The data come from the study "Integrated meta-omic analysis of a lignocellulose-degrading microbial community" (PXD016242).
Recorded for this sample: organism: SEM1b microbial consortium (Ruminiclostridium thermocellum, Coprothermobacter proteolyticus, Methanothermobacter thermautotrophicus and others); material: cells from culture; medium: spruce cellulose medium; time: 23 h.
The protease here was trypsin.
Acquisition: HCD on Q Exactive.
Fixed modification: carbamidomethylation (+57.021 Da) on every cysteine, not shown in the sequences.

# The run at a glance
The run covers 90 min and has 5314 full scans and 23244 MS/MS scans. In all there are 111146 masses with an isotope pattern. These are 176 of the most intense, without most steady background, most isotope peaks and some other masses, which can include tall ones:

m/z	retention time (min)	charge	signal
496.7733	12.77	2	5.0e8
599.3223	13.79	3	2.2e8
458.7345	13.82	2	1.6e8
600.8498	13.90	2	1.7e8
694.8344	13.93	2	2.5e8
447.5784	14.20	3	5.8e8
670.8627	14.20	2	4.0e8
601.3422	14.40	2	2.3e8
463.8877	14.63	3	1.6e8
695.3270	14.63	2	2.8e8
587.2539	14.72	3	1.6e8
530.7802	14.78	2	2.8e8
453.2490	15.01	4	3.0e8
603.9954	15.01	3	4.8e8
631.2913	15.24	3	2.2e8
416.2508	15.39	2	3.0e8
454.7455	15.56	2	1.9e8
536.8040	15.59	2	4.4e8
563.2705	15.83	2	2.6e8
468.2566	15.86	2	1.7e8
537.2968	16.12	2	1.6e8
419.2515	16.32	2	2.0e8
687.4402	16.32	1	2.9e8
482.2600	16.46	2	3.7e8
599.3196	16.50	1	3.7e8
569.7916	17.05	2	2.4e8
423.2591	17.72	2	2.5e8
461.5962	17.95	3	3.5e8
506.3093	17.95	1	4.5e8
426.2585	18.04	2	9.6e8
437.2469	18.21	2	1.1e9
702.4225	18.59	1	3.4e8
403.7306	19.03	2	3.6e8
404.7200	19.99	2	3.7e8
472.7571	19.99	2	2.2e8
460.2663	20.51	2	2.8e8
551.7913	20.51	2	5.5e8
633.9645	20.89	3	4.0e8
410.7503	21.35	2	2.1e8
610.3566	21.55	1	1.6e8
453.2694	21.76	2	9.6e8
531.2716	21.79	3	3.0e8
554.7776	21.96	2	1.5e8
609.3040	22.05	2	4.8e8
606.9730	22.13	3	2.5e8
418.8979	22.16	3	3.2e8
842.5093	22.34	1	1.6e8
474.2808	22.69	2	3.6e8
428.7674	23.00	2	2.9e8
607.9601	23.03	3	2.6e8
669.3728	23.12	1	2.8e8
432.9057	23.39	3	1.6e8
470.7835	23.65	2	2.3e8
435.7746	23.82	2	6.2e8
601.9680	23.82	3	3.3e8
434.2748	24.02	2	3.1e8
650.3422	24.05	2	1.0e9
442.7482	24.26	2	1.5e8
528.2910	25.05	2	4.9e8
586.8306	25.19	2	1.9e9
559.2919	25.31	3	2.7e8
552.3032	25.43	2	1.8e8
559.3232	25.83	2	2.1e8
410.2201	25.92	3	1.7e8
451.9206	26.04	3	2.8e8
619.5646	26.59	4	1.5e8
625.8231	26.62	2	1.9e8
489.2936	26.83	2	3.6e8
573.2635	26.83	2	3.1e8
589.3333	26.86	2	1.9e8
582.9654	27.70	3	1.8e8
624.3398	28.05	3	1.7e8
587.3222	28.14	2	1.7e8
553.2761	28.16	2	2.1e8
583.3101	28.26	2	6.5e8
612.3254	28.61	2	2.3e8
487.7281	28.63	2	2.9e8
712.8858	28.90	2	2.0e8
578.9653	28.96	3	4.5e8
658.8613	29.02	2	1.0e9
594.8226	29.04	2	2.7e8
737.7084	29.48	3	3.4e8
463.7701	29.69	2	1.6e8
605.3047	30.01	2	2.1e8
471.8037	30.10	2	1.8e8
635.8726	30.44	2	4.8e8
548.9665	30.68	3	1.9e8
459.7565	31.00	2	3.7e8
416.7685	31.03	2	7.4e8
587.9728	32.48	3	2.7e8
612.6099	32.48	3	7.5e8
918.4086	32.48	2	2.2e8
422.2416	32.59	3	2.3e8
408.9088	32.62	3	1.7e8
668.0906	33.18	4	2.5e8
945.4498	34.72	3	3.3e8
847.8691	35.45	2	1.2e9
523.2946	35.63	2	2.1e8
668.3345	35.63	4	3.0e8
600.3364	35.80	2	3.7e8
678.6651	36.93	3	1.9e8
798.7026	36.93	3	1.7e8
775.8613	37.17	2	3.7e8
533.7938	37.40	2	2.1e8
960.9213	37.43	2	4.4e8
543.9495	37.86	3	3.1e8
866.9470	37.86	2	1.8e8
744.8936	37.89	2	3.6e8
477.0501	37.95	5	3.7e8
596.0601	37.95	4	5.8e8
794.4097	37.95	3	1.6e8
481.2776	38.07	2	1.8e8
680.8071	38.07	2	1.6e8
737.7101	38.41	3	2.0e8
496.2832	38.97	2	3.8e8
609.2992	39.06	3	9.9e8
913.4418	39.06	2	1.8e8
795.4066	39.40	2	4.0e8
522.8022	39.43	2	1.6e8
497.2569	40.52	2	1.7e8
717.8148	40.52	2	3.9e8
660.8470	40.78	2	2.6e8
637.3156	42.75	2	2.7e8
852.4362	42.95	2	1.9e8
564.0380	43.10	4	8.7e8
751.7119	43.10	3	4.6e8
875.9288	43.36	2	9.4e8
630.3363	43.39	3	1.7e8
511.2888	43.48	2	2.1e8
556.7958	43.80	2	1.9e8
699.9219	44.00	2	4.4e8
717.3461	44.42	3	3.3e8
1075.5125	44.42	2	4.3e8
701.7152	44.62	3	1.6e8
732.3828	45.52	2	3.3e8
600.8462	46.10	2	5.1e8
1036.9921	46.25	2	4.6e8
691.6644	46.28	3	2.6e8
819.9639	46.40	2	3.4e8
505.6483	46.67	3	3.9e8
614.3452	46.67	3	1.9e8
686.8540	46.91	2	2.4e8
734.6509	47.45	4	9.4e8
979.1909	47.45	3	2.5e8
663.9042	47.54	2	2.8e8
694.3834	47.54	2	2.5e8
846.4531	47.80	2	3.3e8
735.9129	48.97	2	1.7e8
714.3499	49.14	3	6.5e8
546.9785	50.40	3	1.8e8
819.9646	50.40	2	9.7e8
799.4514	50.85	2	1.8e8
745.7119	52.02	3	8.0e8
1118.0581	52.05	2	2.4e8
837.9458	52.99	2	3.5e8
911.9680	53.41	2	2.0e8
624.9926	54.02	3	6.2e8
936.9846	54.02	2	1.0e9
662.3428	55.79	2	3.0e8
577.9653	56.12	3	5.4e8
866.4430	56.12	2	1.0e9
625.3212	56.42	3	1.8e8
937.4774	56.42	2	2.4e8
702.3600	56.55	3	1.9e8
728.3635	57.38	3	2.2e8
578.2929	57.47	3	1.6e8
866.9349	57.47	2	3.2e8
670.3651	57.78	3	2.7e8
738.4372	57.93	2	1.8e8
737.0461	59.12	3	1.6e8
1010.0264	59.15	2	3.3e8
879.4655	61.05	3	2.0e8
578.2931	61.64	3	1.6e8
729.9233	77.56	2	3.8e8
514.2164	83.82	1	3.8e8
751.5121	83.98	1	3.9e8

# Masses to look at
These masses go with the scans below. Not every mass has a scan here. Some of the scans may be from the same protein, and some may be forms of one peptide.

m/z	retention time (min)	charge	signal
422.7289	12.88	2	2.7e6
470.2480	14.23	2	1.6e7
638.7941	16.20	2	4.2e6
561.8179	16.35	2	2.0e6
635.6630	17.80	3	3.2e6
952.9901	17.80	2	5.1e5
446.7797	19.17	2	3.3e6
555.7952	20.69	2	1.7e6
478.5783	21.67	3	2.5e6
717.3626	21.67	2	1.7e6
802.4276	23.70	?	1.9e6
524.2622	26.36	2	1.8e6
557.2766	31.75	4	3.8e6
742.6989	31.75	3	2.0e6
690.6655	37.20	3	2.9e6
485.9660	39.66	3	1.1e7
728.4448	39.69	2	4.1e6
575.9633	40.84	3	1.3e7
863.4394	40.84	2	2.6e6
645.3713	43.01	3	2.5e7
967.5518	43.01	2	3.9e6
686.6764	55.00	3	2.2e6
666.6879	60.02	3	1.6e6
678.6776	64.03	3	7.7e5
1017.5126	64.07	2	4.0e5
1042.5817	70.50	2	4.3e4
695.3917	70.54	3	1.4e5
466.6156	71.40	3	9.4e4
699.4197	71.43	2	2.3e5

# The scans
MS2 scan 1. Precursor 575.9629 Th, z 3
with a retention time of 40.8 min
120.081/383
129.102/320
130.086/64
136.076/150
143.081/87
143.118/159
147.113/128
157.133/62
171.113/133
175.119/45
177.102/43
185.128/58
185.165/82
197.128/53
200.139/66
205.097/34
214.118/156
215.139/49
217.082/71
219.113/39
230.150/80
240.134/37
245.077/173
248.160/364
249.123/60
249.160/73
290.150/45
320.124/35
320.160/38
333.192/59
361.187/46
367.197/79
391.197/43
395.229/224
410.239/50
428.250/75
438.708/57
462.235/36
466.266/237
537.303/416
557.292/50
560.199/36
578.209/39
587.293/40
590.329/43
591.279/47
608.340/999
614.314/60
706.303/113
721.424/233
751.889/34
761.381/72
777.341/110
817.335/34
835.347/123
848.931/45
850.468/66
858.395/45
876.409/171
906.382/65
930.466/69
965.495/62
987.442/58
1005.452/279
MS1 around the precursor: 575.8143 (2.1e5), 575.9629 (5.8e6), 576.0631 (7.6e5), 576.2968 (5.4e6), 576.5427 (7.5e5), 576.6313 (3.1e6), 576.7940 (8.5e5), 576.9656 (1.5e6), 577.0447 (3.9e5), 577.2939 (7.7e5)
Matches:
#1 VAKEEGFDEIAAAFTK [99%]
What each peak is: 608.340 y6, 537.303 y5, 120.081 immonium F, 248.160 y2, 129.102 y1-H2O, 1005.452 b9, 466.266 y4, 721.424 y7, 395.229 y3, 245.077 internal DE, 876.409 b8, 143.118 a2, 214.118 internal AAA, 171.113 b2, 147.113 y1, 143.081 internal AA, 230.150 y2-H2O, 428.250 b4, 761.381 b7, 217.082 internal DE-CO, 850.468 y8, 200.139 internal AK, 130.086 y1-NH3, 157.133 internal IA-CO, 965.495 y9, 249.123 internal FT, 614.314 b6, 987.442 b9-H2O, 185.128 internal IA, 438.708 b8^2, 410.239 b4-H2O, 557.292 b5, 361.187 internal AAAF, 290.150 internal AAF, 858.395 b8-H2O, 177.102 internal GF-CO, 590.329 y6-H2O, 391.197 internal AAFT, 219.113 internal AF, 320.160 internal AFT, 320.124 internal GFD, 205.097 internal GF

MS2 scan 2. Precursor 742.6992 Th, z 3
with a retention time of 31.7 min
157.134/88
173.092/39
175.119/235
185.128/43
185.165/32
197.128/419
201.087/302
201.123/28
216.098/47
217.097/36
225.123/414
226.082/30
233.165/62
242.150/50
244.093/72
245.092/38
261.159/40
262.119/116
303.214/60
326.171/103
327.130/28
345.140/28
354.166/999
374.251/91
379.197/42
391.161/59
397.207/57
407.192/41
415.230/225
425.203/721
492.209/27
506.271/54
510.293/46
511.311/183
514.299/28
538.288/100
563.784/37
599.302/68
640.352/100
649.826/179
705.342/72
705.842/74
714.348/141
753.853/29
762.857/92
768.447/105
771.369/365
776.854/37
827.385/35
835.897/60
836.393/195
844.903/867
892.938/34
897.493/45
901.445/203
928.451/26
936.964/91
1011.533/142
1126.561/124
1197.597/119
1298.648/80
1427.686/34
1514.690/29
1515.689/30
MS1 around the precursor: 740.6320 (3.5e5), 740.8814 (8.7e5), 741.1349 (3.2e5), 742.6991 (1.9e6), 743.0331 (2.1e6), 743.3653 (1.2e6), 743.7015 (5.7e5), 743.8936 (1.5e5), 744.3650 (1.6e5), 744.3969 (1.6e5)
Matches:
#1 [Gln->pyro-Glu]-QIEAIFNETADNEKEHAKR [99%]
What each peak is: 354.166 b3, 844.903 y14^2, 425.203 b4, 197.128 a2, 225.123 b2, 771.369 y13^2, 201.087 internal EA, 175.119 y1, 901.445 y15^2, 836.393 y14-NH3^2, 511.311 y4, 649.826 y11^2, 1011.533 y8, 714.348 y12^2, 1126.561 y9, 1197.597 y10, 262.119 internal FN, 768.447 y6, 326.171 a3, 640.352 y5, 538.288 b5, 762.857 y13-NH3^2, 936.964 y16^2, 374.251 y3, 157.134 internal AI-CO, 1298.648 y11, 705.842 y12-H2O^2 13C, 705.342 y12-H2O^2, 244.093 internal NE, 599.302 y10^2, 233.165 internal IF-CO, 835.897 y14-H2O^2, 303.214 y2, 391.161 internal FNE, 397.207 a4, 506.271 y8^2, 216.098 internal NE-CO, 510.293 a5, 897.493 y7, 185.128 internal AI, 407.192 b4-H2O, 261.159 internal IF, 173.092 internal TA, 563.784 y9^2, 1427.686 y12, 892.938 y15-NH3^2, 226.082 internal NE-H2O, 327.130 internal NET-H2O, 345.140 internal NET, 492.209 internal FNET

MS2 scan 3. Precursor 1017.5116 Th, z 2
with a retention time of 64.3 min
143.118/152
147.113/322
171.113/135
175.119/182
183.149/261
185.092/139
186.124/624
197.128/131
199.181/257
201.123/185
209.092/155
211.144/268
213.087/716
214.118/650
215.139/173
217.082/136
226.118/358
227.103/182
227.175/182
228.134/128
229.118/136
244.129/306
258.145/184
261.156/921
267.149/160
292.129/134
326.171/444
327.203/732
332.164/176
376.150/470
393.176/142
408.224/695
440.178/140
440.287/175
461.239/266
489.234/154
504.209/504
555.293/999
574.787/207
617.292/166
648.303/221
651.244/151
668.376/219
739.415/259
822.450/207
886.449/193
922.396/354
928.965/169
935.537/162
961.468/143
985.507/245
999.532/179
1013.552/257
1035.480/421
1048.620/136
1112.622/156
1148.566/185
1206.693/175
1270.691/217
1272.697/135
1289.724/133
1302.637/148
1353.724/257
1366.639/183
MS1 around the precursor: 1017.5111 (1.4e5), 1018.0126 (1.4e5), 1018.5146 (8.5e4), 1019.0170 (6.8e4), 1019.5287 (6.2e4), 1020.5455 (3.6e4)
Matches:
#1 IPDYQM[Oxidation]SALLMAIYFNK [98%]
What each peak is: 261.156 y2, 408.224 y3, 504.209 internal PDYQ, 376.150 internal PDY, 326.171 b3, 1035.480 b9, 922.396 b8, 147.113 y1, 244.129 y2-NH3, 211.144 b2, 461.239 a4, 183.149 a2, 1353.724 y12-CH4SO, 985.507 precursor-CH4SO^2, 1270.691 y11, 886.449 y7, 1148.566 b10, 999.532 y8, 617.292 b5, 1112.622 y9, 489.234 b4, 651.244 internal PDYQM[Oxidation]

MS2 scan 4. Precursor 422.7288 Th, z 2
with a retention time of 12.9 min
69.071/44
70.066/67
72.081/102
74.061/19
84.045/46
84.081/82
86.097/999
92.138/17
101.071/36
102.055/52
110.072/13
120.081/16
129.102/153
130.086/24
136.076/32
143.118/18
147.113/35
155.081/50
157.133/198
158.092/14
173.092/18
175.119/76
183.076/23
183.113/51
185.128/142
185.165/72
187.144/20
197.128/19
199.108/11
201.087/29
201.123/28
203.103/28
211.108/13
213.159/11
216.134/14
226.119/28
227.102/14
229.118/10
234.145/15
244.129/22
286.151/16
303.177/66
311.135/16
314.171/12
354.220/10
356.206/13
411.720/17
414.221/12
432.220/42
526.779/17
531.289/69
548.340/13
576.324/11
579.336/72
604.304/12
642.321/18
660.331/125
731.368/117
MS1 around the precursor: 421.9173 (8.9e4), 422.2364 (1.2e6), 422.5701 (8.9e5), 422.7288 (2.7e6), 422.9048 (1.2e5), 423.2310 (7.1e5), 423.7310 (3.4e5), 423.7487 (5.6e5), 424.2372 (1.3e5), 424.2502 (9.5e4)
Matches:
#1 IAEVEQR [99%]
What each peak is: 86.097 immonium L/I, 157.133 a2, 185.128 b2, 660.331 y5, 731.368 y6, 72.081 immonium V, 175.119 y1, 531.289 y4, 303.177 y2, 102.055 immonium E, 84.045 immonium E-H2O, 432.220 y3, 101.071 immonium Q, 201.087 internal AE, 201.123 internal EV-CO, 183.076 internal AE-H2O, 642.321 y5-H2O, 173.092 internal AE-CO, 286.151 y2-NH3, 158.092 y1-NH3, 211.108 internal EV-H2O, 314.171 b3, 414.221 precursor-NH3^2, 229.118 internal EV

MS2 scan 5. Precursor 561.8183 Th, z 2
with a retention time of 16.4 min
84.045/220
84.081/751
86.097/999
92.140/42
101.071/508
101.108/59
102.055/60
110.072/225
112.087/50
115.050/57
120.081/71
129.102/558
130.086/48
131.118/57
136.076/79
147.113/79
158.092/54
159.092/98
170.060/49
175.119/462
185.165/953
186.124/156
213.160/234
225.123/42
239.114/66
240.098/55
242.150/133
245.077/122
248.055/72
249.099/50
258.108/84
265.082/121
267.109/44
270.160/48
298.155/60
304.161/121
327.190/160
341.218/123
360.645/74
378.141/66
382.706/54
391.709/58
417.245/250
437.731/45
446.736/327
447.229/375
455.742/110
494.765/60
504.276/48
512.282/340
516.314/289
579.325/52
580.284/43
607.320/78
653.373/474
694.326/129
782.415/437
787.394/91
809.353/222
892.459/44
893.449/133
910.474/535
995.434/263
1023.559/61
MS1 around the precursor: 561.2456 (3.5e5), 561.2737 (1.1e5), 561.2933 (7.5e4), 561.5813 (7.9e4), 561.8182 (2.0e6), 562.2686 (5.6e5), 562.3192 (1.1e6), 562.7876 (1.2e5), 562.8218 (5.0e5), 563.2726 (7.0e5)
Matches:
#1 VLQEHVIER [99%]
What each peak is: 86.097 immonium L/I, 185.165 a2, 910.474 y7, 101.071 immonium Q, 653.373 y5, 175.119 y1, 782.415 y6, 447.229 y7-NH3^2, 512.282 y8^2, 446.736 y7-H2O^2, 516.314 y4, 417.245 y3, 213.160 b2, 110.072 immonium H, 84.045 immonium E-H2O, 327.190 y5^2, 242.150 internal LQ, 893.449 y7-NH3, 341.218 b3, 304.161 y2, 455.742 y7^2, 258.108 internal QE, 607.320 b5, 239.114 internal EH-CO, 1023.559 y8, 102.055 immonium E, 391.709 y6^2, 240.098 internal QE-H2O, 382.706 y6-H2O^2, 158.092 y1-NH3, 579.325 a5, 249.099 internal EH-H2O, 112.087 immonium R-NH3, 267.109 internal EH, 892.459 y7-H2O

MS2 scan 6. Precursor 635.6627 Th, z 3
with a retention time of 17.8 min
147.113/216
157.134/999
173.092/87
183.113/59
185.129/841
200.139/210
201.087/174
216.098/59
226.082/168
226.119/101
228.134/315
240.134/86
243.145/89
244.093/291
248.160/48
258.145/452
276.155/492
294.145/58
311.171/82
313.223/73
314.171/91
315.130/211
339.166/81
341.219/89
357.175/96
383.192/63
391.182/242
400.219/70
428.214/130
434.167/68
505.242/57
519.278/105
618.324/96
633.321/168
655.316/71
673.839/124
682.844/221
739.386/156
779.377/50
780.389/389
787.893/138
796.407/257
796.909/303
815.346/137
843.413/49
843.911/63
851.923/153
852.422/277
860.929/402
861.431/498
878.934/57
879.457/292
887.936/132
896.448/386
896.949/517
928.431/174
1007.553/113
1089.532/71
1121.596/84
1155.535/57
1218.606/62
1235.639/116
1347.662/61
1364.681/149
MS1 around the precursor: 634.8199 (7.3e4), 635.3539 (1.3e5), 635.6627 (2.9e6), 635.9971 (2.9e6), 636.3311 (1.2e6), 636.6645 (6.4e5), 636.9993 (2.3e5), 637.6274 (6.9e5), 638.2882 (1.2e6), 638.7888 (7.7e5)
Matches:
#1 LAENIENNKVFNKDEK [99%]
What each peak is: 157.134 a2, 185.129 b2, 896.949 y15^2 13C, 861.431 y14^2 13C, 276.155 y2, 258.145 y2-H2O, 860.929 y14^2, 780.389 y6, 896.448 y15^2, 796.909 y13^2 13C, 879.457 y7, 244.093 internal EN, 852.422 y14-NH3^2, 796.407 y13^2, 391.182 y3, 682.844 y11^2, 147.113 y1, 315.130 internal AEN, 201.087 internal AE, 633.321 y5, 226.082 internal EN-H2O, 739.386 y12^2, 851.923 y14-H2O^2, 1364.681 y11, 787.893 y13-NH3^2, 887.936 y15-NH3^2, 428.214 b4, 673.839 y11-H2O^2, 1235.639 y10, 1007.553 y8, 519.278 y4, 618.324 y10^2, 357.175 internal ENI, 314.171 b3, 243.145 internal NK, 173.092 internal AE-CO, 1121.596 y9, 339.166 internal ENI-H2O, 400.219 a4, 1218.606 y10-NH3, 1347.662 y11-NH3, 216.098 internal EN-CO, 505.242 internal FNKD
Looks chimeric with: GGLILCGNEHAK/2 at m/z 634.83, with 228.134 b3, 341.219 b4, 655.316 y6, 815.346 y7, 928.431 y8

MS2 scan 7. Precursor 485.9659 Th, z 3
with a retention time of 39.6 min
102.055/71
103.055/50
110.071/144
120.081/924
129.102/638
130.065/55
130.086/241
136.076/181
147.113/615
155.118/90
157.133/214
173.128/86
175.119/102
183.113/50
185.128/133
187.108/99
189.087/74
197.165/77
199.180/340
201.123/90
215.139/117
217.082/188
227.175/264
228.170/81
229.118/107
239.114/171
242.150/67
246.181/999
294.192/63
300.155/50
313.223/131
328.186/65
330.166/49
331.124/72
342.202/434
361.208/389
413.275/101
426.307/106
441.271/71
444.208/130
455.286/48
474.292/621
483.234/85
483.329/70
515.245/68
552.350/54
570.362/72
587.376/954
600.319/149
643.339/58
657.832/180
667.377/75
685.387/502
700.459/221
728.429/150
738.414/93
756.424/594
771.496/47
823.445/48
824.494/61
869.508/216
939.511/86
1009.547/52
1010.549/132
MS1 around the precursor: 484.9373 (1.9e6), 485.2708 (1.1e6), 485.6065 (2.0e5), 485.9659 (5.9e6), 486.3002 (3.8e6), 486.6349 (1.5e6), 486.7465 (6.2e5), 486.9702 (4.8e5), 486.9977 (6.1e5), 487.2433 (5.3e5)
Matches:
#1 KLAIGSN[Deamidated]AIILDVK [99%]
What each peak is: 246.181 y2, 587.376 y5, 129.102 y1-H2O, 474.292 y4, 147.113 y1, 756.424 b8, 685.387 b7, 342.202 internal ILD, 361.208 y3, 199.180 internal II-CO, 227.175 internal II, 130.086 y1-NH3, 700.459 y6, 869.508 b9, 157.133 internal LA-CO, 728.429 a8, 185.128 internal LA, 313.223 b3, 229.118 internal LD, 426.307 b4, 738.414 b8-H2O, 201.123 internal LD-CO, 228.170 y2-H2O, 667.377 b7-H2O, 331.124 internal GSN[Deamidated]A, 570.362 b6, 441.271 internal ILDV, 483.329 b5, 242.150 internal AIG, 328.186 internal LDV, 294.192 y5^2, 552.350 b6-H2O, 300.155 internal N[Deamidated]AI, 455.286 internal IILD, 771.496 y7

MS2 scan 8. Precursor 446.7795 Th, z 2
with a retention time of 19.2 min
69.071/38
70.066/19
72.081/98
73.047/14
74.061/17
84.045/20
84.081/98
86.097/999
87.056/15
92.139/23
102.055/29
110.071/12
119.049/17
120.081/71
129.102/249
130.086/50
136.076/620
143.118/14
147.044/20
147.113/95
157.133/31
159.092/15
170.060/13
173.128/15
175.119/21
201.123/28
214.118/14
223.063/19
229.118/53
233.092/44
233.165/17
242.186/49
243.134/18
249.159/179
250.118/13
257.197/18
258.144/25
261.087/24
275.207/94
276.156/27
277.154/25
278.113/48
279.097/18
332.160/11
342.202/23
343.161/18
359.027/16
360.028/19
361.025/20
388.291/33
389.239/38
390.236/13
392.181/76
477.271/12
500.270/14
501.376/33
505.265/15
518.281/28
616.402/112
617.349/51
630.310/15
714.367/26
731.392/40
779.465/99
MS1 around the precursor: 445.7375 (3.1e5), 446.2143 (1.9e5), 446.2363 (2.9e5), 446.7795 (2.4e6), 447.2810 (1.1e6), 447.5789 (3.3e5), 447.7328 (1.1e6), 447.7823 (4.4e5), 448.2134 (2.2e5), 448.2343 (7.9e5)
Matches:
#1 IYDIIKK [99%]
What each peak is: 86.097 immonium L/I, 136.076 immonium Y, 129.102 y1-H2O, 249.159 a2, 616.402 y5, 779.465 y6, 84.081 immonium K-NH3, 147.113 y1, 275.207 y2, 392.181 b3, 229.118 internal DI, 130.086 y1-NH3, 242.186 internal IK, 501.376 y4, 388.291 y3, 201.123 internal DI-CO, 277.154 b2, 342.202 internal DII, 279.097 internal YD, 257.197 y2-H2O, 505.265 b4, 390.236 y6^2, 477.271 a4
Looks chimeric with: YNVELEK/2 at m/z 447.73, with 276.156 y2, 278.113 b2, 389.239 y3, 518.281 y4, 617.349 y5, 731.392 y6

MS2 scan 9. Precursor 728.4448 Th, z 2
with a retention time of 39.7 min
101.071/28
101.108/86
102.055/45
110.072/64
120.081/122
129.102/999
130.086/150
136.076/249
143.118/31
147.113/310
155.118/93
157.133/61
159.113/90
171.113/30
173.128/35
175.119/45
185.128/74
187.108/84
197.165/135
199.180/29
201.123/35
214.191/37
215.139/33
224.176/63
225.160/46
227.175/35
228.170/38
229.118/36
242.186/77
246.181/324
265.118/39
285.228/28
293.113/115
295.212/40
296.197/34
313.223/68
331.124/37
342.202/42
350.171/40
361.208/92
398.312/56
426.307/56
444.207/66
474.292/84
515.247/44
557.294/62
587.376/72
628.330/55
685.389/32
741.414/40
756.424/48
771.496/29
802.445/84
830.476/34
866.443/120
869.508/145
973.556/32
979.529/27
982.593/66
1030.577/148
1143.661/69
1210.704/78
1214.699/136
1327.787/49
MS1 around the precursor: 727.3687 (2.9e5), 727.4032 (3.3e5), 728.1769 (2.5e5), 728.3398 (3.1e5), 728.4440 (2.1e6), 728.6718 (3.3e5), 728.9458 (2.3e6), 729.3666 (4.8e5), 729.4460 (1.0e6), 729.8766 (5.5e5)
Same neutral mass as scan 7, in a different charge state and at about the same time. Shared peaks include that scan's b8, b9, y1, y2, y3, y4, y5 and y7.
Matches:
#1 KLAIGSN[Deamidated]AIILDVK [95%]
What each peak is: 129.102 y1-H2O, 246.181 y2, 147.113 y1, 130.086 y1-NH3, 1030.577 y10, 869.508 b9, 1214.699 y12, 361.208 y3, 101.108 a1, 474.292 y4, 1210.704 b12, 242.186 b2, 185.128 internal LA, 587.376 y5, 1143.661 y11, 313.223 b3, 982.593 b10, 224.176 b2-H2O, 157.133 internal LA-CO, 426.307 b4, 398.312 a4, 1327.787 y13, 756.424 b8, 225.160 b2-NH3, 342.202 internal ILD, 295.212 b3-H2O, 228.170 y2-H2O, 214.191 a2, 331.124 internal GSN[Deamidated]A, 229.118 internal LD, 227.175 internal II, 201.123 internal LD-CO, 296.197 b3-NH3, 685.389 b7, 973.556 y9, 143.118 internal IG-CO, 171.113 internal IG, 199.180 internal II-CO, 771.496 y7, 285.228 a3

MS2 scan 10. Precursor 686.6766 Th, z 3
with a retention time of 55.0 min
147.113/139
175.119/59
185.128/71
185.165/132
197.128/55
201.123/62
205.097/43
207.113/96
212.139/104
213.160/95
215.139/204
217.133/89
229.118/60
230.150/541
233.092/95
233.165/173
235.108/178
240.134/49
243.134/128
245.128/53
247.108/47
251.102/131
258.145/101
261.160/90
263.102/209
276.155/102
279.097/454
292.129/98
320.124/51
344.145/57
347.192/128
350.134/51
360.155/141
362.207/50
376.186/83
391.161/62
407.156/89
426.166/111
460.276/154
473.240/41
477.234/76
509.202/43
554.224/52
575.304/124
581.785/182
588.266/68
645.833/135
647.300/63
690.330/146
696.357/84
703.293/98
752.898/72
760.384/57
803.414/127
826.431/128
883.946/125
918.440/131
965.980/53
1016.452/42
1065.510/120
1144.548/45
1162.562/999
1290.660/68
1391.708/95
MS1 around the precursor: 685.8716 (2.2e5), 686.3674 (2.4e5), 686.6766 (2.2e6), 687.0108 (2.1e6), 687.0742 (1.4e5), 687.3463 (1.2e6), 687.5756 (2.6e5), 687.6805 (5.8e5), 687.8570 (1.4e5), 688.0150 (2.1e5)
Matches:
#1 GAYDFITKPFDIDDLAEK [99%]
What each peak is: 1162.562 y10, 230.150 internal TK, 279.097 internal YD, 263.102 internal DF, 215.139 internal IT, 581.785 y10^2, 235.108 internal AY, 233.165 internal FI-CO, 460.276 y4, 690.330 y6, 360.155 internal PFD, 147.113 y1, 645.833 y11^2, 251.102 internal YD-CO, 918.440 y8, 347.192 y3, 826.431 y14^2, 803.414 y7, 883.946 y15^2, 575.304 y5, 1065.510 y9, 426.166 internal YDF, 212.139 internal TK-H2O, 276.155 y2, 258.145 y2-H2O, 703.293 internal PFDIDD, 292.129 b3, 207.113 internal AY-CO, 1391.708 y12, 261.160 internal FI, 217.133 internal PF-CO, 407.156 b4, 696.357 y12^2, 376.186 internal DFI, 477.234 internal DFIT, 752.898 y13^2, 185.128 internal LA, 1290.660 y11, 588.266 internal PFDID, 201.123 internal DI-CO, 229.118 internal DI, 344.145 internal DID, 197.128 internal IT-H2O, 245.128 internal PF, 554.224 b5, 350.134 internal AYD, 362.207 internal FIT, 1144.548 y10-H2O, 473.240 internal PFDI

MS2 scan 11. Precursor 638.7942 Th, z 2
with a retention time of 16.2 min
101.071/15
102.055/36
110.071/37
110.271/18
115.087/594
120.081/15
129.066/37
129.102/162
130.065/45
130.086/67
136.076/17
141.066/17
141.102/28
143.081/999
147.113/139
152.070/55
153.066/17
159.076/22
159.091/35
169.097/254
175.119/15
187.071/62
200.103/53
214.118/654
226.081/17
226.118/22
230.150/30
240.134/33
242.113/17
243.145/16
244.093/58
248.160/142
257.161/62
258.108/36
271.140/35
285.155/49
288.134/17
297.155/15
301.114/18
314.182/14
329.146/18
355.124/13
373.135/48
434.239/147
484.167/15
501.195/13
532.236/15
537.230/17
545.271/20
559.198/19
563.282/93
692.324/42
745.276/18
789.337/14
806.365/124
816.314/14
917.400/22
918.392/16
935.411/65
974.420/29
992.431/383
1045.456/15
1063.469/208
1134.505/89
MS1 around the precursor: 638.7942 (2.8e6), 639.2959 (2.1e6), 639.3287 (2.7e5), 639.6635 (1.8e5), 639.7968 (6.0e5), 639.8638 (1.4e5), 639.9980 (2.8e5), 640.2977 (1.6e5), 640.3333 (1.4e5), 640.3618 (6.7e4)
Matches:
#1 AAAAGENEEWTK [99%]
What each peak is: 143.081 b2, 214.118 b3, 115.087 a2, 992.431 y8, 1063.469 y9, 129.102 y1-H2O, 434.239 y3, 248.160 y2, 147.113 y1, 806.365 y6, 563.282 y4, 1134.505 y10, 130.086 y1-NH3, 935.411 y7, 257.161 a4, 187.071 internal GE, 244.093 internal EN, 200.103 internal AAG, 285.155 b4, 373.135 internal ENE, 692.324 y5, 129.066 internal AG, 258.108 internal AGE, 102.055 immonium E, 159.091 immonium W, 271.140 internal AAAG, 230.150 y2-H2O, 974.420 y8-H2O, 917.400 y7-H2O, 159.076 internal GE-CO, 545.271 y4-H2O, 329.146 internal AAGE, 301.114 internal GEN, 288.134 internal WT, 226.081 internal EN-H2O, 1045.456 y9-H2O, 101.071 internal AG-CO, 532.236 y9^2, 789.337 y6-NH3, 355.124 internal ENE-H2O

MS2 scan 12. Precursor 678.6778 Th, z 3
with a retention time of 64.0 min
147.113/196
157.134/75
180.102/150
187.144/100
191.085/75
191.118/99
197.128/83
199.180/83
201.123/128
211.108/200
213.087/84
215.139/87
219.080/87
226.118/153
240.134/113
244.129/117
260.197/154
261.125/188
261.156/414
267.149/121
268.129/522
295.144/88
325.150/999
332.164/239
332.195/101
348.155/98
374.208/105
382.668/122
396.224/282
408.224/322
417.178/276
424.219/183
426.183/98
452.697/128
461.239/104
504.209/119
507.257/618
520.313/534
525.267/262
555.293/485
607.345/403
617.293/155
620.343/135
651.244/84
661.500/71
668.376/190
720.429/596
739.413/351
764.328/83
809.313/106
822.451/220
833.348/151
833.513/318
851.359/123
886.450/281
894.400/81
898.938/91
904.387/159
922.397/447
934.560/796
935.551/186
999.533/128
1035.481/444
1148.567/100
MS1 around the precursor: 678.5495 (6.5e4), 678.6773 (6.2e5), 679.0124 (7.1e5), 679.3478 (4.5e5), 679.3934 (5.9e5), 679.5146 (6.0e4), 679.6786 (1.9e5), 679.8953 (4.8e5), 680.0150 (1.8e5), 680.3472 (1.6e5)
The same neutral mass as scan 3, at another charge and at about the same time. Recurring here: that scan's b8, b9, b10, y1, y2, y3, y7 and y8.
Matches:
#1 IPDYQM[Oxidation]SALLMAIYFNK [98%]
What each peak is: 922.397 b8, 1035.481 b9, 261.156 y2, 408.224 y3, 886.450 y7, 147.113 y1, 904.387 b8-H2O, 617.293 b5, 833.348 b7-H2O, 999.533 y8, 851.359 b7, 504.209 internal PDYQ, 244.129 y2-NH3, 1148.567 b10, 651.244 internal PDYQM[Oxidation], 764.328 b6, 894.400 a8

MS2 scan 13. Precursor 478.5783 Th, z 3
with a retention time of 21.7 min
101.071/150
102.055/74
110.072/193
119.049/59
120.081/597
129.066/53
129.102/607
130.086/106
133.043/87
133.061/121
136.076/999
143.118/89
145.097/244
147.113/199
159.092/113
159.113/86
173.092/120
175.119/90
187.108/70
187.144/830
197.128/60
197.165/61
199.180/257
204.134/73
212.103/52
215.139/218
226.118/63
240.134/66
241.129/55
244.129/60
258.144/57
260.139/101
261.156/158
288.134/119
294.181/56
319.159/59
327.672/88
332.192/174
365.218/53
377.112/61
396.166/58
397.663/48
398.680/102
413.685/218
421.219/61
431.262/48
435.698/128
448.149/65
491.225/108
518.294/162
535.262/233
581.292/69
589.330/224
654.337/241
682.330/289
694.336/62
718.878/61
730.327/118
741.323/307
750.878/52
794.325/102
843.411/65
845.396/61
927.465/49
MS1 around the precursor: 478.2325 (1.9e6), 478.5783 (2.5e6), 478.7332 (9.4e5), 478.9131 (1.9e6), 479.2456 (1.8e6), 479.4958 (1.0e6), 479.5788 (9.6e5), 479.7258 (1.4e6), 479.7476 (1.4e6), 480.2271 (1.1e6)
Matches:
#1 TRYNFYASVANK [99%]
What each peak is: 136.076 immonium Y, 129.102 y1-H2O, 120.081 immonium F, 682.330 b5, 654.337 a5, 535.262 b4, 589.330 y6, 147.113 y1, 332.192 y3, 518.294 y5, 261.156 y2, 130.086 y1-NH3, 240.134 internal ASV-H2O, 845.396 b6, 421.219 b3, 244.129 y2-NH3, 258.144 internal ASV, 241.129 b2-NH3, 431.262 y4

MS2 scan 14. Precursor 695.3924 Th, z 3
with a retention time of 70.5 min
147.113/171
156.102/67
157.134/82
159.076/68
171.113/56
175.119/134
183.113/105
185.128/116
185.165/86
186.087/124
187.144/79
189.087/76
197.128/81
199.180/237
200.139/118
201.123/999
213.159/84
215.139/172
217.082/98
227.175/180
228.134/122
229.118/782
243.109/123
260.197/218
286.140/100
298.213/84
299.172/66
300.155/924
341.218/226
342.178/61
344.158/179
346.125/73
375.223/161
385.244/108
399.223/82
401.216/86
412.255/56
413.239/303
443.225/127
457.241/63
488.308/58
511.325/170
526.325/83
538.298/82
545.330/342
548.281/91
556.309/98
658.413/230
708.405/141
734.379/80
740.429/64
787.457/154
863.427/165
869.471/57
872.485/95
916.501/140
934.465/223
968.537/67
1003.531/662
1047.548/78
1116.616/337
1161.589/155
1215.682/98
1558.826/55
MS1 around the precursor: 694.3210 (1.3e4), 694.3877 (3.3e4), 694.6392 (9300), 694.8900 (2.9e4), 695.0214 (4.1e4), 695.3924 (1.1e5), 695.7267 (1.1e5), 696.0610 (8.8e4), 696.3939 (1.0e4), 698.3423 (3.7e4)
Matches:
#1 DIAILTGGQVISEELGLDLK [99%]
What each peak is: 201.123 a2, 300.155 b3, 229.118 b2, 1003.531 y9, 545.330 y5, 1116.616 y10, 413.239 b4, 199.180 internal IL-CO, 658.413 y6, 341.218 internal QVI, 260.197 y2, 227.175 internal IL, 344.158 internal TGGQ, 215.139 internal LT, 147.113 y1, 375.223 y3, 787.457 y7, 916.501 y8, 186.087 internal GQ, 243.109 internal GGQ, 228.134 internal QV, 200.139 internal QV-CO, 185.128 internal IA, 385.244 a4, 286.140 internal GLD, 1215.682 y11, 217.082 internal SE, 185.165 internal VI-CO, 298.213 internal IAI, 213.159 internal VI, 526.325 b5, 157.134 internal IA-CO, 399.223 internal LGLD, 197.128 internal LT-H2O, 187.144 internal LT-CO, 189.087 internal SE-CO, 346.125 internal SEE, 159.076 internal TG, 968.537 b10, 342.178 internal GGQV, 488.308 y4, 869.471 b9, 171.113 internal LG, 1558.826 y15

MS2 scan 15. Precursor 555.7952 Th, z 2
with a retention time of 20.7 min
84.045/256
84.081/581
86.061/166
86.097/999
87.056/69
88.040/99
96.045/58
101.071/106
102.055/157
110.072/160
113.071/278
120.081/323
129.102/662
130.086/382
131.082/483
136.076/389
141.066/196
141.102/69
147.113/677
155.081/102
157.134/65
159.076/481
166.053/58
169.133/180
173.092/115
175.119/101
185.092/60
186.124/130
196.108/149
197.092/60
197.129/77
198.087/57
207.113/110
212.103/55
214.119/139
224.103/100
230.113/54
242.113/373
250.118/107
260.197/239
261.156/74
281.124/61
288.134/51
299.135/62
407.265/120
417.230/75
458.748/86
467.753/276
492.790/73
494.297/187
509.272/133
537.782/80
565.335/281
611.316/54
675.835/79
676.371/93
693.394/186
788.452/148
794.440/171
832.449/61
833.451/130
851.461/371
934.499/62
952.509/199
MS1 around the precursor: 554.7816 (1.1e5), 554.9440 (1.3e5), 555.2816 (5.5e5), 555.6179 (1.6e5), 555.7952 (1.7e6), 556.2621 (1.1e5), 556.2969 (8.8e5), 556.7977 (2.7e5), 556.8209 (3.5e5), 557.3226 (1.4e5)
Matches:
#1 GTTGTQASFLK [99%]
What each peak is: 86.097 immonium L/I, 147.113 y1, 129.102 y1-H2O, 84.081 immonium K-NH3, 131.082 a2, 159.076 b2, 130.086 y1-NH3, 242.113 b3-H2O, 851.461 y8, 120.081 immonium F, 565.335 y5, 467.753 y9-H2O^2, 84.045 immonium Q-NH3, 260.197 y2, 952.509 y9, 141.066 b2-H2O, 494.297 y4, 693.394 y6, 794.440 y7, 833.451 y8-H2O, 407.265 y3, 101.071 immonium Q, 676.371 y6-NH3, 417.230 y8-H2O^2, 299.135 b4-H2O, 934.499 y9-H2O, 212.103 internal TQ-H2O, 230.113 internal TQ

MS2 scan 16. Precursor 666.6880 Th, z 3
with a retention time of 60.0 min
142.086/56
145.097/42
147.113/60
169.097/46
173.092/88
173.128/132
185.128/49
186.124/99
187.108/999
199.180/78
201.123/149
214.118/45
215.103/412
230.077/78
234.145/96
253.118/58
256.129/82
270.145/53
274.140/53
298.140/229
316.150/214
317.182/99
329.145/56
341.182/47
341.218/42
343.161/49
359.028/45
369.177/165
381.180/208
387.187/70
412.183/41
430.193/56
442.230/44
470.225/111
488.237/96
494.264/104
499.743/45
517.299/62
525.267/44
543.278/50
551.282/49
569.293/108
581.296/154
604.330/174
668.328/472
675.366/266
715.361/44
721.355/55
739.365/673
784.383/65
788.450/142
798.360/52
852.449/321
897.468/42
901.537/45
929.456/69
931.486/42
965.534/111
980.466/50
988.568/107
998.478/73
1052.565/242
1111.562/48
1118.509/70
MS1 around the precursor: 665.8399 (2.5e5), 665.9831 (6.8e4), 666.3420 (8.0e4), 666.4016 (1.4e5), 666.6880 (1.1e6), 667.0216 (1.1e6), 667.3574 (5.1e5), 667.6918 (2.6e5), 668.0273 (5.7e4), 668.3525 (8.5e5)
Matches:
#1 DVTATVENLSLIASSIM[Oxidation]SK selected as M+3 [98%]
What each peak is: 187.108 a2, 739.365 y7, 668.328 y6, 215.103 b2, 852.449 y8, 675.366 y7-CH4SO, 1052.565 y10, 298.140 b3-H2O, 316.150 b3, 381.180 y3, 604.330 y6-CH4SO, 369.177 b4-H2O, 581.296 y5, 201.123 internal VT, 788.450 y8-CH4SO, 173.128 internal VT-CO, 965.534 y9, 470.225 b5-H2O, 569.293 b6-H2O, 988.568 y10-CH4SO, 494.264 y4, 317.182 y3-CH4SO, 488.237 b5, 234.145 y2, 173.092 internal TA, 256.129 internal TAT-H2O, 387.187 b4, 517.299 y5-CH4SO, 147.113 y1, 721.355 y7-H2O, 274.140 internal TAT, 185.128 internal IA, 343.161 internal VEN, 901.537 y9-CH4SO, 145.097 internal TA-CO

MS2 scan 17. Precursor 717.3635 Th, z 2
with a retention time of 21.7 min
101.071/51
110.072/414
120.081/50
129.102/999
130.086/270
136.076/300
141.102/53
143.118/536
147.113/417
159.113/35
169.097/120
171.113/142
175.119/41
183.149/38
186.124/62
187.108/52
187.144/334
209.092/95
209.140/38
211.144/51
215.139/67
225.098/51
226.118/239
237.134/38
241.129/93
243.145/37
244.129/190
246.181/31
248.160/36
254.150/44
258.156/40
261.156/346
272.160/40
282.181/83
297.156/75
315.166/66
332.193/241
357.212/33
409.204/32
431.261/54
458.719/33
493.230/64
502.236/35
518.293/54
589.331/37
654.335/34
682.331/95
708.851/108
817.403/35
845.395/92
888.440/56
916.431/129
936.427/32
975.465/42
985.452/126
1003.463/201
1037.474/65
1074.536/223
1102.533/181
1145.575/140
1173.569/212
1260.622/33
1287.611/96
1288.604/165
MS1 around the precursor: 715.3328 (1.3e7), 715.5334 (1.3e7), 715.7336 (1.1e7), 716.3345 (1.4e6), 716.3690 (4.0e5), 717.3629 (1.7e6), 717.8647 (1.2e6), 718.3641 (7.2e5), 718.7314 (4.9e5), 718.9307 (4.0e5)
The same neutral mass as scan 13, in a different charge state and at about the same time. Recurring here: that scan's b5, b6, y1, y2, y3, y4, y5 and y6.
Matches:
#1 TRYNFYASVANK [99%]
What each peak is: 129.102 y1-H2O, 143.118 internal VA-CO, 147.113 y1, 261.156 y2, 136.076 immonium Y, 130.086 y1-NH3, 332.193 y3, 1074.536 a9, 1173.569 b10, 1003.463 b8, 244.129 y2-NH3, 1102.533 b9, 171.113 internal VA, 1145.575 a10, 916.431 b7, 985.452 b8-H2O, 169.097 internal SV-H2O, 708.851 precursor-NH3^2, 1287.611 b11, 682.331 b5, 241.129 b2-NH3, 845.395 b6, 315.166 y3-NH3, 493.230 b8-H2O^2, 888.440 a7, 518.293 y5, 431.261 y4, 187.108 internal SV, 120.081 immonium F, 975.465 a8, 258.156 b2, 589.331 y6, 243.145 y2-H2O, 502.236 b8^2, 159.113 internal SV-CO, 817.403 a6, 654.335 a5, 458.719 b7^2

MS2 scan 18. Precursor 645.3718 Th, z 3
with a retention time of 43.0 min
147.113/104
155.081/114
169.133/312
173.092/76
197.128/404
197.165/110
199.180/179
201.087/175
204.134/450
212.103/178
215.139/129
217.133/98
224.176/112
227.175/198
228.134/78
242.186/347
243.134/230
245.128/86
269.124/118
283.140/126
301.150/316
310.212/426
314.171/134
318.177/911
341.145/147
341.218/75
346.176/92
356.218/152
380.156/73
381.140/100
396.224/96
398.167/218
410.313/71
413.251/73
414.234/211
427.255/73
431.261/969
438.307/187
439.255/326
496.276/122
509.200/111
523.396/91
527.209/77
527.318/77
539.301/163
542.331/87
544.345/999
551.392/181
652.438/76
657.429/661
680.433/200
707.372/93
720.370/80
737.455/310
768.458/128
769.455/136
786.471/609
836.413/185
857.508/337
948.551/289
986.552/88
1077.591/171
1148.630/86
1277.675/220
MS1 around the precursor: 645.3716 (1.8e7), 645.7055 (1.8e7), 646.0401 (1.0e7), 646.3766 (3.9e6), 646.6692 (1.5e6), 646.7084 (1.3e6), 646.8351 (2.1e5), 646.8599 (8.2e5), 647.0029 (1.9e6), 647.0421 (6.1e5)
Matches:
#1 IAHVLDISVEAELGVIAGK [90%]
What each peak is: 544.345 y6, 657.429 y7, 786.471 y8, 204.134 y2, 857.508 y9, 948.551 b9, 1277.675 b12, 1077.591 b10, 539.301 b10^2, 314.171 internal AEL, 768.458 y8-H2O, 147.113 y1, 986.552 y10, 1148.630 b11, 527.318 y6-NH3, 341.218 internal GVIA

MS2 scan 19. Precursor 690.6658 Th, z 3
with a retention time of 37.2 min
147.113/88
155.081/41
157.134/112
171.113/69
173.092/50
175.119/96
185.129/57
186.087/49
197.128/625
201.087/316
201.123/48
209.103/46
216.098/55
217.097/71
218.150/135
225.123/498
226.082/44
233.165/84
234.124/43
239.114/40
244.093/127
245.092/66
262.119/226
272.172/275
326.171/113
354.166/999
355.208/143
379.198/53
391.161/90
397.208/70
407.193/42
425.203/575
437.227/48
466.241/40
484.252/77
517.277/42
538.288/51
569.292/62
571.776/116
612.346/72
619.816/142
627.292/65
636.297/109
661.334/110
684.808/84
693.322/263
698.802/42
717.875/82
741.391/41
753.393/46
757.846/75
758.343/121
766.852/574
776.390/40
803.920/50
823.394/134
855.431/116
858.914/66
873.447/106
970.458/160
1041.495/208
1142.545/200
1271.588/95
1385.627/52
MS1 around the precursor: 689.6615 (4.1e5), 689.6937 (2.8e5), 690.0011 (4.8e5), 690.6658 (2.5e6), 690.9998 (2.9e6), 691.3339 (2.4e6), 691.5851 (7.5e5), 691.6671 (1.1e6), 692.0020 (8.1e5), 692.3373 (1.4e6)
Compared with scan 2, this peptide measures about 156.10 Da lighter. Recurring here: scan 2's b2, b3, b4 and b5. Shifted by that mass: that scan's y2 to 147.113 (y1 here), y3 to 218.150 (y2 here), y4 to 355.208 (y3 here), y5 to 484.252 (y4 here), y6 to 612.346 (y5 here).
Matches:
#1 [Gln->pyro-Glu]-QIEAIFNETADNEKEHAK [99%]
What each peak is: 354.166 b3, 197.128 a2, 425.203 b4, 766.852 y13^2, 225.123 b2, 201.087 internal EA, 693.322 y12^2, 262.119 internal FN, 1041.495 y9, 1142.545 y10, 970.458 y8, 355.208 y3, 218.150 y2, 823.394 y14^2, 244.093 internal NE, 758.343 y13-NH3^2, 855.431 y7, 571.776 y10^2, 326.171 a3, 157.134 internal AI-CO, 636.297 y11^2, 1271.588 y11, 391.161 internal FNE, 147.113 y1, 684.808 y12-NH3^2, 484.252 y4, 757.846 y13-H2O^2, 612.346 y5, 397.208 a4, 858.914 y15^2, 627.292 y11-H2O^2, 185.129 internal AI, 216.098 internal NE-CO, 1385.627 y12, 538.288 b5, 173.092 internal TA, 201.123 y2-NH3, 209.103 internal HA, 226.082 internal NE-H2O, 234.124 internal FN-CO, 407.193 b4-H2O, 741.391 y6, 155.081 internal TA-H2O, 466.241 y4-H2O

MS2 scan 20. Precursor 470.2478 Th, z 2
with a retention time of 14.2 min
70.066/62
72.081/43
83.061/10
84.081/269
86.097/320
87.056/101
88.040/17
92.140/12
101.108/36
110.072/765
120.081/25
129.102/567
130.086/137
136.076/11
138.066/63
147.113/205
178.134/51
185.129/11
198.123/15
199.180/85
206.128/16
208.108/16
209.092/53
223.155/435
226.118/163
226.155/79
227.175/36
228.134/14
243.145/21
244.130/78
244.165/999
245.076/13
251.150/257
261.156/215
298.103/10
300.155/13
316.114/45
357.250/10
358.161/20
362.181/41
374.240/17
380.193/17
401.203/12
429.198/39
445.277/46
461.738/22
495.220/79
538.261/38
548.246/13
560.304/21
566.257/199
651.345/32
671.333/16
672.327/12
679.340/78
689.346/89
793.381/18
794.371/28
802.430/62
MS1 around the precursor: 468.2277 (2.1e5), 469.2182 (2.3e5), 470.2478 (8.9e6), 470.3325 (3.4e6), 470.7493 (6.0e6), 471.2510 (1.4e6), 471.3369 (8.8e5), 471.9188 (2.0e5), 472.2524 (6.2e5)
Matches:
#1 EHIDAINK [65%]
#2 HEIDAINK [30%]
What each peak is, assuming the first: 110.072 immonium H, 129.102 y1-H2O, 86.097 immonium L/I, 84.081 immonium K-NH3, 261.156 y2, 147.113 y1, 566.257 b5, 130.086 y1-NH3, 87.056 immonium N, 495.220 b4, 244.130 y2-NH3, 679.340 b6, 445.277 y4, 362.181 b3-H2O, 538.261 a5, 101.108 immonium K, 651.345 a6, 461.738 precursor-NH3^2, 243.145 y2-H2O, 560.304 y5, 793.381 b7, 88.040 immonium D, 380.193 b3, 374.240 y3, 300.155 internal IDA, 548.246 b5-H2O

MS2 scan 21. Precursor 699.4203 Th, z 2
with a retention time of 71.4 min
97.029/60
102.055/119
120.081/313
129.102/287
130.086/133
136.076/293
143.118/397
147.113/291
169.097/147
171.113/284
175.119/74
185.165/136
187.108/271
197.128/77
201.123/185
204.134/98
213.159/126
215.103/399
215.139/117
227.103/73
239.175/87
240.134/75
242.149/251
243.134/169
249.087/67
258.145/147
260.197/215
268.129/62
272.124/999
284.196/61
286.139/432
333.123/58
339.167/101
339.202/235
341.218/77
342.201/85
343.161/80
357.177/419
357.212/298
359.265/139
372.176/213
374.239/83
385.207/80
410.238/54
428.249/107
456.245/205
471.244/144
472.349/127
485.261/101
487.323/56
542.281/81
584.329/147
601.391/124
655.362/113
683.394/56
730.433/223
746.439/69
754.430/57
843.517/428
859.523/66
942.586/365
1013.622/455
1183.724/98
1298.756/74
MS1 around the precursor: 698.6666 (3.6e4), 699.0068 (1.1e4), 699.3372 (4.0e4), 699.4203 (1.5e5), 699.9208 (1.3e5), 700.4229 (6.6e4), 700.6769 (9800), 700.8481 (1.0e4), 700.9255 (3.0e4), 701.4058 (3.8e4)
Matches:
#1 VDGLAVLEQ[Deamidated]LVLK [99%]
What each peak is: 272.124 b3, 1013.622 y9, 286.139 internal DGL, 843.517 y7, 357.177 internal DGLA, 215.103 b2, 143.118 internal GL-CO, 942.586 y8, 357.212 a4, 147.113 y1, 129.102 y1-H2O, 171.113 internal GL, 187.108 a2, 242.149 internal GLA, 730.433 y6, 260.197 y2, 372.176 internal LEQ[Deamidated], 456.245 b5, 243.134 internal LE, 471.244 internal VLEQ[Deamidated], 359.265 y3, 185.165 internal VL-CO, 130.086 y1-NH3, 472.349 y4, 213.159 internal VL, 601.391 y5, 102.055 immonium E, 215.139 internal LE-CO, 428.249 a5, 485.261 internal LEQ[Deamidated]L, 1183.724 y11, 342.201 internal VLE, 385.207 b4, 341.218 internal GLAV, 1298.756 y12, 284.196 internal LAV

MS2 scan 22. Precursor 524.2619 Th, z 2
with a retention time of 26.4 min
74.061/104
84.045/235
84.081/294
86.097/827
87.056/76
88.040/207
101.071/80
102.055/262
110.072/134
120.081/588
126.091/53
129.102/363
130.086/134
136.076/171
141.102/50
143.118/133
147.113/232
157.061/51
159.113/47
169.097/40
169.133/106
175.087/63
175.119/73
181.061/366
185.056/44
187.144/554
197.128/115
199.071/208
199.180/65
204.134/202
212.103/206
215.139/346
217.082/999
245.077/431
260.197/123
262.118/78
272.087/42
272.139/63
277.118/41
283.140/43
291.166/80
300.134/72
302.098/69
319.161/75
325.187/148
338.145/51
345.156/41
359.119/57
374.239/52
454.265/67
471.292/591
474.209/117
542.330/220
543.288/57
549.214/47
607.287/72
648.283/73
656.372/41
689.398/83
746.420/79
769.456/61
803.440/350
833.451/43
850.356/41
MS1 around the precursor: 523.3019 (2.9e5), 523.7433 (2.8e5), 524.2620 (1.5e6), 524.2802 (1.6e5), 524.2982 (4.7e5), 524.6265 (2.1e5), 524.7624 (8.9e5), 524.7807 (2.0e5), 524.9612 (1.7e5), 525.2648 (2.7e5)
Matches: not identified

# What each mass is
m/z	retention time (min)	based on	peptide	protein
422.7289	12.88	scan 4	IAEVEQR	Rubrerythrin (A3DDR5)
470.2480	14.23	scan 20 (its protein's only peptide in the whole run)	EHIDAINK (uncertain)	2-dehydropantoate 2-reductase (I4BY28), if the peptide is right (rests on one peptide)
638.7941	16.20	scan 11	AAAAGENEEWTK	Rubrerythrin (A3DDR5)
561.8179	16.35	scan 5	VLQEHVIER	DNA-binding transcriptional regulator NtrC (B5Y7I9)
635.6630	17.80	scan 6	LAENIENNKVFNKDEK	Rubrerythrin (A3DDR5)
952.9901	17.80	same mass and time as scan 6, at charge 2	LAENIENNKVFNKDEK	Rubrerythrin (A3DDR5)
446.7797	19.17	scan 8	IYDIIKK	Pyrimidine-nucleoside phosphorylase (A0A1H3CU02)
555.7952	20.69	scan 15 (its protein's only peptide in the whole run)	GTTGTQASFLK	purB (rests on one peptide)
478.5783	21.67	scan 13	TRYNFYASVANK	Rubrerythrin (A3DDR5)
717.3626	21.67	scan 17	TRYNFYASVANK	Rubrerythrin (A3DDR5)
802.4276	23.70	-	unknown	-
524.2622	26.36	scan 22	unknown	-
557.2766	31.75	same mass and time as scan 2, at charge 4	[Gln->pyro-Glu]-QIEAIFNETADNEKEHAKR	Rubrerythrin (A3DDR5)
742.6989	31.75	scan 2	[Gln->pyro-Glu]-QIEAIFNETADNEKEHAKR	Rubrerythrin (A3DDR5)
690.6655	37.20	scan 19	[Gln->pyro-Glu]-QIEAIFNETADNEKEHAK	Rubrerythrin (A3DDR5)
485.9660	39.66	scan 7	KLAIGSN[Deamidated]AIILDVK	Pyrimidine-nucleoside phosphorylase (A0A1H3CU02)
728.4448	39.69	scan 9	KLAIGSN[Deamidated]AIILDVK	Pyrimidine-nucleoside phosphorylase (A0A1H3CU02)
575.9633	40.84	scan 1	VAKEEGFDEIAAAFTK	Rubrerythrin (A3DDR5)
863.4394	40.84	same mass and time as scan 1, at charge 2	VAKEEGFDEIAAAFTK	Rubrerythrin (A3DDR5)
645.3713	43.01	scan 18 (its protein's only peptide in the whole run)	IAHVLDISVEAELGVIAGK	Fructose-bisphosphate aldolase, class II (A0A1H2TRE1) (rests on one peptide)
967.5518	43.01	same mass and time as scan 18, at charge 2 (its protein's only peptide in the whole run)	IAHVLDISVEAELGVIAGK	Fructose-bisphosphate aldolase, class II (A0A1H2TRE1) (rests on one peptide)
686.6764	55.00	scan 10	GAYDFITKPFDIDDLAEK	DNA-binding transcriptional regulator NtrC (B5Y7I9)
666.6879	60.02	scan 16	DVTATVENLSLIASSIM[Oxidation]SK selected as M+3	Pyrimidine-nucleoside phosphorylase (A0A1H3CU02)
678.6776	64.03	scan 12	IPDYQM[Oxidation]SALLMAIYFNK	Pyrimidine-nucleoside phosphorylase (A0A1H3CU02)
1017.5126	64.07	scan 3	IPDYQM[Oxidation]SALLMAIYFNK	Pyrimidine-nucleoside phosphorylase (A0A1H3CU02)
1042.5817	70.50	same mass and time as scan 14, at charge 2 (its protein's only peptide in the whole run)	DIAILTGGQVISEELGLDLK	groEL (rests on one peptide)
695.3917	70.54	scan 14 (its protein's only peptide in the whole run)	DIAILTGGQVISEELGLDLK	groEL (rests on one peptide)
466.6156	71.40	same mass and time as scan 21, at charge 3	VDGLAVLEQ[Deamidated]LVLK	DNA-binding transcriptional regulator NtrC (B5Y7I9)
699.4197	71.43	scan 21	VDGLAVLEQ[Deamidated]LVLK	DNA-binding transcriptional regulator NtrC (B5Y7I9)

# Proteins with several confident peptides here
- Scans 1, 2, 4, 6, 11, 13, 17 and 19: 7 peptides of Rubrerythrin (Cthe_0860, A3DDR5, Acetivibrio thermocellus). These scans cover residues 25-36, 41-59, 95-106, 114-136 and 144-159 of its 197 residues.
- Scans 3, 7, 8, 9, 12 and 16: 4 peptides of Pyrimidine-nucleoside phosphorylase (SAMN05660923_02551, A0A1H3CU02, Tepidimicrobium xylanilyticum). These scans cover residues 3-9, 33-49 and 169-201 of its 441 residues.
- Scans 5, 10 and 21: 3 peptides of DNA-binding transcriptional regulator NtrC (COPRO5265_0370, B5Y7I9, Coprothermobacter proteolyticus). These scans cover residues 75-87, 110-127 and 268-276 of its 459 residues.